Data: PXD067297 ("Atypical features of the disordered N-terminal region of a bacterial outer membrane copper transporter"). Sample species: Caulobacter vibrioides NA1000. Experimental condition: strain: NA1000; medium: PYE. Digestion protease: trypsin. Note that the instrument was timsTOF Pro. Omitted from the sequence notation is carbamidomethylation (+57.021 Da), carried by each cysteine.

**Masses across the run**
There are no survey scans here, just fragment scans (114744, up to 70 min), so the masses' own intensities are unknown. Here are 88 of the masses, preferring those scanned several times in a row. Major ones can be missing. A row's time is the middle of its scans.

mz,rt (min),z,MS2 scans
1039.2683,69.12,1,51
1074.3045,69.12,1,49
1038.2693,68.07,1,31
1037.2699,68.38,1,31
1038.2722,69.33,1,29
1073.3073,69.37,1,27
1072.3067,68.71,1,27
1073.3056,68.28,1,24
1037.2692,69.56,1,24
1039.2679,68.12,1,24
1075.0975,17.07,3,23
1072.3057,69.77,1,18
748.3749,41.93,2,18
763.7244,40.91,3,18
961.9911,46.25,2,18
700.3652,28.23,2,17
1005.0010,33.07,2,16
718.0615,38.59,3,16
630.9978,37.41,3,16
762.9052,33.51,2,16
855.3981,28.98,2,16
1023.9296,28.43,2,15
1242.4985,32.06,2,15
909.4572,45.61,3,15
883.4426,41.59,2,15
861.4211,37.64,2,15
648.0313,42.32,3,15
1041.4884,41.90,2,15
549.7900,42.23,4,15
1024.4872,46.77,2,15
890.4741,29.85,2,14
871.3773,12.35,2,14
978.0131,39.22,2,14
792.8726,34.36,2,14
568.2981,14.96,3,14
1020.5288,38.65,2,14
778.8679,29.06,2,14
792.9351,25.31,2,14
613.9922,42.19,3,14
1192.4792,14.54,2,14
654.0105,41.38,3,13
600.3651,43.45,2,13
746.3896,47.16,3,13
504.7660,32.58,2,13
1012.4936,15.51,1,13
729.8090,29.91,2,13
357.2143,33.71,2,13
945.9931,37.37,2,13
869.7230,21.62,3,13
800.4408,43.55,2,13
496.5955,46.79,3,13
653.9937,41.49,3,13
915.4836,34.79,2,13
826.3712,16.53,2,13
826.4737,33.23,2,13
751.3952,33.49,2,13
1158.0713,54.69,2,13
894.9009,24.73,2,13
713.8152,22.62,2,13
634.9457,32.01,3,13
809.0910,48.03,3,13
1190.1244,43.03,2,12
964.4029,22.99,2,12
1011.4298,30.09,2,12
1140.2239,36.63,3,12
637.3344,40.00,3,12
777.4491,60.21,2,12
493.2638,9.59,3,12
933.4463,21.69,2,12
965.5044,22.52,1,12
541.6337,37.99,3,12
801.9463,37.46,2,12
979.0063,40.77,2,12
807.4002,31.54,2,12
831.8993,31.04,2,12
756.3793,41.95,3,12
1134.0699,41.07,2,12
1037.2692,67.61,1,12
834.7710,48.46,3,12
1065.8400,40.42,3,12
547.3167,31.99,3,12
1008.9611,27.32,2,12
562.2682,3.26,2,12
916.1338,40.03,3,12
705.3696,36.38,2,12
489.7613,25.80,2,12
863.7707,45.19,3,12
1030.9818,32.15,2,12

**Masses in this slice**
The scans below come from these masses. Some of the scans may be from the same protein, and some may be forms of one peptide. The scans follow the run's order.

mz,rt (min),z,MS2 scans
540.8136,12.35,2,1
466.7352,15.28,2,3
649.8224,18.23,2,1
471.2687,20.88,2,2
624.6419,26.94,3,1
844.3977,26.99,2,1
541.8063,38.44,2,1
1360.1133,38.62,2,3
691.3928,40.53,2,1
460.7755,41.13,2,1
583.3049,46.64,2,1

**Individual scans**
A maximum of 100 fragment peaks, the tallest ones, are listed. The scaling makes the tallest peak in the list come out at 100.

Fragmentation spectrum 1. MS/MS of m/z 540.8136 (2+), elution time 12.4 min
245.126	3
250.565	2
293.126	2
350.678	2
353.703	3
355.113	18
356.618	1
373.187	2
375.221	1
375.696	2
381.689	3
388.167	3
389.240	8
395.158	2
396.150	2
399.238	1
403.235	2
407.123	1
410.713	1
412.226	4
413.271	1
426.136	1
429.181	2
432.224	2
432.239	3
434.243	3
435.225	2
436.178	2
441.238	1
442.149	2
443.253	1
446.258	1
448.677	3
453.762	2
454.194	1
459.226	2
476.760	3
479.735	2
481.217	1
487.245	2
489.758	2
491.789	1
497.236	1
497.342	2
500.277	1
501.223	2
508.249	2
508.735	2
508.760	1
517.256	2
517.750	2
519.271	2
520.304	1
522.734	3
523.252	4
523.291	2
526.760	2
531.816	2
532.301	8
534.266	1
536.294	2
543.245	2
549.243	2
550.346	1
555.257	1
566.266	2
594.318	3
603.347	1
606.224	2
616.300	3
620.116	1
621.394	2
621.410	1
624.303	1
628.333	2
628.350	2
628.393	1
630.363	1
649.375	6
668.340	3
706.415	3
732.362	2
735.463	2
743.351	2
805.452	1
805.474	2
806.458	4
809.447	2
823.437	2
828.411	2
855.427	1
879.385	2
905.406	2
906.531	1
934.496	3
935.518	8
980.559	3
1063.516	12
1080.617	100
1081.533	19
Fragment assignments: b6^2+ = 353.703; y3 = 375.221; b3 = 399.238; b7^2+ = 403.235; y4 = 432.239; b4-NH3 = 519.271; precursor-H2O^2+ = 531.816; precursor-NH3^2+ = 532.301; b4 = 536.294; b5 = 649.375; b7 = 805.474; b8 = 934.496; precursor = 1080.617
Candidate sequences: {"LREHLGVEK": 0.90}
Source protein: Proline iminopeptidase (CCNA_01285, A0A0H3C7R9)

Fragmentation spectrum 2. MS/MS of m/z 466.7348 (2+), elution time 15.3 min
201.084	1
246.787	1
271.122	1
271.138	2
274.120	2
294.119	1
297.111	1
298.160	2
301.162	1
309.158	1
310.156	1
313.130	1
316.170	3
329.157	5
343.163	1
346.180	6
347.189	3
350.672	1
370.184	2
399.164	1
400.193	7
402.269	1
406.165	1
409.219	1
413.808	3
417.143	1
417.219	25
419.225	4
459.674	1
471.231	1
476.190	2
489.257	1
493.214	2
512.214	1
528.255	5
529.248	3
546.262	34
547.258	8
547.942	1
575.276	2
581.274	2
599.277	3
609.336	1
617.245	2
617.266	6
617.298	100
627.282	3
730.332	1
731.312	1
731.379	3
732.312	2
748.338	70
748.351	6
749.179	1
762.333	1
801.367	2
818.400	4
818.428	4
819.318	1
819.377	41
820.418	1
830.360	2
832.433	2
Fragment assignments: int(AMA) = 274.120; b3-H2O = 298.160; b3 = 316.170; y3-NH3 = 329.157; y3 = 346.180; y4-NH3 = 400.193; y4 = 417.219; y5-H2O = 528.255; y5 = 546.262; y6 = 617.298; y7-H2O = 730.332; y7-NH3 = 731.312; y7 = 748.338; y8-H2O = 801.367; y8 = 819.377
Candidate sequences: {"LAMAEAGNR": 0.99}
Source protein: 3-oxoacyl-[acyl-carrier-protein] synthase 1 (CCNA_03835, A0A0H3CCM3)

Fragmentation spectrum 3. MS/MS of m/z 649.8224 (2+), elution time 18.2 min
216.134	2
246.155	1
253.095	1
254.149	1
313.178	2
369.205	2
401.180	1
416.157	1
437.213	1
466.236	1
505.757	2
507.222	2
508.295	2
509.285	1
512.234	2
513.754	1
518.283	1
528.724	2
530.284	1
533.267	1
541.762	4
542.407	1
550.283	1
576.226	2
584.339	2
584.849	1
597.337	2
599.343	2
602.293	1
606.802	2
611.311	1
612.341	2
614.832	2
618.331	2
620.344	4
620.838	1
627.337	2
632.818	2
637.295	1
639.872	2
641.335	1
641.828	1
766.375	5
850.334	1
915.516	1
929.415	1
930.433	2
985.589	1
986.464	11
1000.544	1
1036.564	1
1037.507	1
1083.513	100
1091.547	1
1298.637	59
Fragment assignments: b2 = 216.134; y2 = 246.155; y4 = 508.295; b5 = 533.267; y6 = 766.375; y8 = 986.464; y9 = 1083.513; precursor = 1298.637
Candidate sequences: {"SKPGYEEYVAR": 0.99}
Source protein: Steroid 5-alpha reductase family enzyme (CCNA_03208, A0A0H3CCJ1)

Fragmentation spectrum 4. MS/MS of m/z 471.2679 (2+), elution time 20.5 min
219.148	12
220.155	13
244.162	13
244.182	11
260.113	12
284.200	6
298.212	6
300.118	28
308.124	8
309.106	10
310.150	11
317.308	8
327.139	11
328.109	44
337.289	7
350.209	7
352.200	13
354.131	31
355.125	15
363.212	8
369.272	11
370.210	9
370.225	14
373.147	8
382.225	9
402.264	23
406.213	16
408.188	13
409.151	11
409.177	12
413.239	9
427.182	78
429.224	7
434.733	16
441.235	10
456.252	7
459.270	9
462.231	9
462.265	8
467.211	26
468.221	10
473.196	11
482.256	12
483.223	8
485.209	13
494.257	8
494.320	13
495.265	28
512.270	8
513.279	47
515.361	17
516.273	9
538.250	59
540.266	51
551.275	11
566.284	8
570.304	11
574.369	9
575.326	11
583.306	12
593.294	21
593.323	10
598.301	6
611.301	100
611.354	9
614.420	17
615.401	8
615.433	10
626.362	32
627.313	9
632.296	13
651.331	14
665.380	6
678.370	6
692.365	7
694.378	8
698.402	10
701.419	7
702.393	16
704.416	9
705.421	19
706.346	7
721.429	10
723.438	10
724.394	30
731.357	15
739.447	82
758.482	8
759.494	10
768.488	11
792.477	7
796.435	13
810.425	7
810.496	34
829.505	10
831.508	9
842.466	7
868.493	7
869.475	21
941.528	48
Fragment assignments: y7^2+ = 370.225; y4 = 456.252; precursor-H2O^2+ = 462.265; y5-H2O = 495.265; y5 = 513.279; y6 = 626.362; y7-H2O = 721.429; b7 = 724.394; y7 = 739.447; y8-H2O = 792.477; y8 = 810.496; precursor = 941.528
Candidate sequences: {"MALLGTHAK": 0.99}
Source protein: beta-glucosidase (CCNA_03149, A0A0H3CBJ4)

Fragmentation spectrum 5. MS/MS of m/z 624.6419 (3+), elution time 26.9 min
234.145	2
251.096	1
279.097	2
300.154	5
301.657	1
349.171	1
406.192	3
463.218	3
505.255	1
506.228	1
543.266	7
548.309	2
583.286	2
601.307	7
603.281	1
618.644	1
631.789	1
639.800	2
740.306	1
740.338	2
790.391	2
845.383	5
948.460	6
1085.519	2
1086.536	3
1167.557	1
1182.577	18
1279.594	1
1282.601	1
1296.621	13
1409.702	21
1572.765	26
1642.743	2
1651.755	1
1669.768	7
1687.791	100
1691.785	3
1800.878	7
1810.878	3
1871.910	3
Fragment assignments: y2 = 234.145; int(DY) = 279.097; b3 = 300.154; y6^2+ = 301.657; y3 = 349.171; y4 = 406.192; b4 = 463.218; y5 = 505.255; int(DYLN) = 506.228; y11^2+ = 543.266; y12-NH3^2+ = 583.286; precursor-H2O^3+ = 618.644; y13-H2O^2+ = 639.800; y8 = 790.391; y10 = 948.460; y11 = 1085.519; y12 = 1182.577; y13-NH3 = 1279.594; y13 = 1296.621; y14 = 1409.702; y15 = 1572.765; y16-H2O = 1669.768; y16 = 1687.791; y17 = 1800.878; precursor = 1871.910
Candidate sequences: {"AIDYLNPHGTSTPVGDSK": 0.99}
Source protein: 3-oxoacyl-[acyl-carrier-protein] synthase 1 (CCNA_03835, A0A0H3CCM3)

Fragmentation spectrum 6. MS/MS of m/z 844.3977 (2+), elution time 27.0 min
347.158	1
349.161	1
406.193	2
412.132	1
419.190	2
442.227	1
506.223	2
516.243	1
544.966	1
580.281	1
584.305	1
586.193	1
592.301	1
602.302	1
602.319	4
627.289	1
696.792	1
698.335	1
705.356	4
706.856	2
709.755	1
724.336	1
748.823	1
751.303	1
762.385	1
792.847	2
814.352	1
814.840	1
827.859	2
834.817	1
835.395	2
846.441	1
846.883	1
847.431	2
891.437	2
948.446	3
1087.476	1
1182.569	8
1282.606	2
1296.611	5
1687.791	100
Compared with scan 5, the neutral mass is about 184.12 Da lighter. Shared peaks include that scan's y4, y10, y12 and y13.
Fragment assignments: int(GTST) = 347.158; int(NPH) = 349.161; y4 = 406.193; b4 = 506.223; y6-H2O = 584.305; y6 = 602.319; y14^2+ = 705.356; precursor-H2O^2+ = 835.395; y9 = 891.437; y10 = 948.446; y12 = 1182.569; b12 = 1282.606; y13 = 1296.611; precursor = 1687.791
Candidate sequences: {"DYLNPHGTSTPVGDSK": 0.90}
Source protein: 3-oxoacyl-[acyl-carrier-protein] synthase 1 (CCNA_03835, A0A0H3CCM3)

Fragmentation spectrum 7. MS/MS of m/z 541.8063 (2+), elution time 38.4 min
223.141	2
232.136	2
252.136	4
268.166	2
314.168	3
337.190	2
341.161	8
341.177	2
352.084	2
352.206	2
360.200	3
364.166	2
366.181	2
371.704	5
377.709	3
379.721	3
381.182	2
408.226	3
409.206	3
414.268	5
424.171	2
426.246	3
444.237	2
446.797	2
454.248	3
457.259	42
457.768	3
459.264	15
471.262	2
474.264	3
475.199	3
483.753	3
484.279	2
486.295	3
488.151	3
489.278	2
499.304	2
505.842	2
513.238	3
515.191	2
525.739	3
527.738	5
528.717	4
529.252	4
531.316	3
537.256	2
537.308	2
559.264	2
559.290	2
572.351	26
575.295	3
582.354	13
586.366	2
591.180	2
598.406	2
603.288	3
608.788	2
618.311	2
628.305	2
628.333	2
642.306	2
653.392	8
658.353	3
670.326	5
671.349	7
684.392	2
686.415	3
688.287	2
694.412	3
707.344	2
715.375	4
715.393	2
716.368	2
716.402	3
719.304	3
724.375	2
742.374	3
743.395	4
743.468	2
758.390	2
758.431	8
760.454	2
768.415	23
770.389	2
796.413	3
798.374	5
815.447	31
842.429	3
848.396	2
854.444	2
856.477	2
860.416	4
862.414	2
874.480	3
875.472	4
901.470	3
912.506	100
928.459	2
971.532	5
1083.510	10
Fragment assignments: b3 = 268.166; int(PGW) = 341.161; y3 = 360.200; y6^2+ = 379.721; y7^2+ = 408.226; int(IPGW) = 454.248; y4 = 459.264; y5 = 572.351; y6 = 758.431; y7 = 815.447; y8 = 912.506
Candidate sequences: {"GIPGWIVQGR": 0.99}
Source protein: Proline iminopeptidase (CCNA_01285, A0A0H3C7R9)

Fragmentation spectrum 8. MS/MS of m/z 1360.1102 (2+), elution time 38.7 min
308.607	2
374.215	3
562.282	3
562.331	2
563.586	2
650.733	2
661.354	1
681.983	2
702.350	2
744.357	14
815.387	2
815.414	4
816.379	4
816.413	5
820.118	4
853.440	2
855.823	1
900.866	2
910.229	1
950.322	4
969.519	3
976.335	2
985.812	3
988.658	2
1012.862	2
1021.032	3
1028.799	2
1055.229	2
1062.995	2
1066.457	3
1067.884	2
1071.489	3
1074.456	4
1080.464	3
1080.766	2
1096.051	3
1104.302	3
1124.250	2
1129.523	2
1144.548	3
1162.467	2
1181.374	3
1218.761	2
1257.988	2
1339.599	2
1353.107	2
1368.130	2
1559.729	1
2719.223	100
Fragment assignments: y4 = 374.215; b5 = 562.282; b6 = 661.354; y8 = 744.357; y9 = 815.414; b13 = 1339.599; b15 = 1559.729; precursor = 2719.223
Candidate sequences: {"IYGEVVGYAANSDGYDMVAPSGEGAAR": 0.90}
Source protein: 3-oxoacyl-[acyl-carrier-protein] synthase 1 (CCNA_03835, A0A0H3CCM3)

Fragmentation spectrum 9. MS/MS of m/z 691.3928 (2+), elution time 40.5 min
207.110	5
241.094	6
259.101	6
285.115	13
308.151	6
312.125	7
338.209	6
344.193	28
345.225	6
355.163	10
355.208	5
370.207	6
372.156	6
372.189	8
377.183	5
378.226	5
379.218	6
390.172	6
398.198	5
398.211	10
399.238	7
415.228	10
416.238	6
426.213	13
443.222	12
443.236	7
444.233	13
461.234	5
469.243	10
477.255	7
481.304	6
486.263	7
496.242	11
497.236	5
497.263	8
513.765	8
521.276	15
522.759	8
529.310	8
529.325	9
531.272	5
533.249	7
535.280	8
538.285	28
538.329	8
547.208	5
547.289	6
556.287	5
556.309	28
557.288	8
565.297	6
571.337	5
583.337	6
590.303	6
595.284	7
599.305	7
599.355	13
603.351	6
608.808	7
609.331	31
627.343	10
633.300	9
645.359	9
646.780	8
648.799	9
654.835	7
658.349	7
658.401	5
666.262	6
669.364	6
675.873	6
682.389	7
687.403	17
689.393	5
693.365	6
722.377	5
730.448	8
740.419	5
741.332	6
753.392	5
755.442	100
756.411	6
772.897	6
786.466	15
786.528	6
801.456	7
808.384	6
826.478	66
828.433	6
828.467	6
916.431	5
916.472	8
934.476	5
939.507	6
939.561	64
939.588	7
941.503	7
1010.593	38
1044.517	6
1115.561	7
Fragment assignments: b3-H2O = 241.094; b3 = 259.101; a4 = 344.193; y3 = 345.225; b4-NH3 = 355.163; b4 = 372.189; y7^2+ = 378.226; a5 = 415.228; b5 = 443.222; b6 = 556.309; a7 = 599.355; b7-H2O = 609.331; b7 = 627.343; y6 = 658.401; precursor-H2O^2+ = 682.389; y7 = 755.442; y8 = 826.478; y9 = 939.561; y10 = 1010.593
Candidate sequences: {"GSNLALAPVVDVAR": 0.99}
Source protein: beta-glucosidase (CCNA_03149, A0A0H3CBJ4)

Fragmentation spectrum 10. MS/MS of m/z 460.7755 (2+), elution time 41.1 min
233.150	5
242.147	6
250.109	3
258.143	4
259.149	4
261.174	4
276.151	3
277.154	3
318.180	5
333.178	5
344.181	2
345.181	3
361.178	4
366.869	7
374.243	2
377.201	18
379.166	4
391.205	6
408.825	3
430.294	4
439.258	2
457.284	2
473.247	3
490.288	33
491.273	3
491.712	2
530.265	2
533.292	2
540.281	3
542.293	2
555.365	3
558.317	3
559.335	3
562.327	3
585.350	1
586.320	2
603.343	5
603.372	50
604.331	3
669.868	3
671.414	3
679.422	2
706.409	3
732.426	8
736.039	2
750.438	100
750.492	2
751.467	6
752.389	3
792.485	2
Fragment assignments: y2-H2O = 258.143; y2 = 276.151; b3 = 318.180; int(LTE) = 344.181; int(IFL) = 374.243; y3 = 377.201; y4 = 490.288; y5-H2O = 585.350; y5 = 603.372; y6-H2O = 732.426; y6 = 750.438
Candidate sequences: {"GIFLLTEK": 0.99}
Source protein: Proline iminopeptidase (CCNA_01285, A0A0H3C7R9)

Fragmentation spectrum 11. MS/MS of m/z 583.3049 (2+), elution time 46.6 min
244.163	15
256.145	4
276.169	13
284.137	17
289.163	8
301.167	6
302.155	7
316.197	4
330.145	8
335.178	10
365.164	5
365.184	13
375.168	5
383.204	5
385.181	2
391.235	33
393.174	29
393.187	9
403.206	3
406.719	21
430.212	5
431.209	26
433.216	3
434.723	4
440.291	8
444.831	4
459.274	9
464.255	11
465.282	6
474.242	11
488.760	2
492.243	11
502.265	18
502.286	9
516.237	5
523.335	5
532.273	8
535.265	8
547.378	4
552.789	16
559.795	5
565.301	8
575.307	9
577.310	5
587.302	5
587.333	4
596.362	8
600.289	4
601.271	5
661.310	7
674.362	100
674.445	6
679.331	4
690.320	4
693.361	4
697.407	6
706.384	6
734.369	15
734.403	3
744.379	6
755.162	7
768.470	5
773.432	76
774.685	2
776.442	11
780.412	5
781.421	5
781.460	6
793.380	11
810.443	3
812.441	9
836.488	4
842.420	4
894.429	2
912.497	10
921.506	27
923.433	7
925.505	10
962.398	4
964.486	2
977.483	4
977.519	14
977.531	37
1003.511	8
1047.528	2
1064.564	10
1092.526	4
Fragment assignments: y2 = 244.163; b4-H2O = 375.168; int(VPW) = 383.204; y3 = 391.235; b4 = 393.174; b5 = 492.243; y4 = 577.310; y5 = 674.362; y6 = 773.432; y8 = 977.519; y9-NH3 = 1047.528; y9 = 1064.564
Candidate sequences: {"TSGFVPWFPK": 0.99}
Source protein: Steroid 5-alpha reductase family enzyme (CCNA_03208, A0A0H3CCJ1)

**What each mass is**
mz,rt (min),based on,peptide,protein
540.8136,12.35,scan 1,LREHLGVEK,Proline iminopeptidase (A0A0H3C7R9)
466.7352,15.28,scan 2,LAMAEAGNR,3-oxoacyl-[acyl-carrier-protein] synthase 1 (A0A0H3CCM3)
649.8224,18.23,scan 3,SKPGYEEYVAR,Steroid 5-alpha reductase family enzyme (A0A0H3CCJ1)
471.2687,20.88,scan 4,MALLGTHAK,beta-glucosidase (A0A0H3CBJ4)
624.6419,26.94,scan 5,AIDYLNPHGTSTPVGDSK,3-oxoacyl-[acyl-carrier-protein] synthase 1 (A0A0H3CCM3)
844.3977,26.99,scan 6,DYLNPHGTSTPVGDSK,3-oxoacyl-[acyl-carrier-protein] synthase 1 (A0A0H3CCM3)
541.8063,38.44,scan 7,GIPGWIVQGR,Proline iminopeptidase (A0A0H3C7R9)
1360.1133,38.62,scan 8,IYGEVVGYAANSDGYDMVAPSGEGAAR,3-oxoacyl-[acyl-carrier-protein] synthase 1 (A0A0H3CCM3)
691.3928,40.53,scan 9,GSNLALAPVVDVAR,beta-glucosidase (A0A0H3CBJ4)
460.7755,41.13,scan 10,GIFLLTEK,Proline iminopeptidase (A0A0H3C7R9)
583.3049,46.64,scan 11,TSGFVPWFPK,Steroid 5-alpha reductase family enzyme (A0A0H3CCJ1)

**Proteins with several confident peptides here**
- Scans 1, 7 and 10: 3 peptides of Proline iminopeptidase (CCNA_01285, A0A0H3C7R9). These scans cover residues 109-117, 148-155 and 269-278 of its 329 residues.
- Scans 2, 5, 6 and 8: 4 peptides of 3-oxoacyl-[acyl-carrier-protein] synthase 1 (CCNA_03835, A0A0H3CCM3). These scans cover residues 251-277 and 281-307 of its 403 residues.
- Scans 3 and 11: 2 peptides of Steroid 5-alpha reductase family enzyme (CCNA_03208, A0A0H3CCJ1). These scans cover residues 288-308 of its 310 residues.
- Scans 4 and 9: 2 peptides of beta-glucosidase (CCNA_03149, A0A0H3CBJ4). These scans cover residues 204-217 and 467-475 of its 806 residues.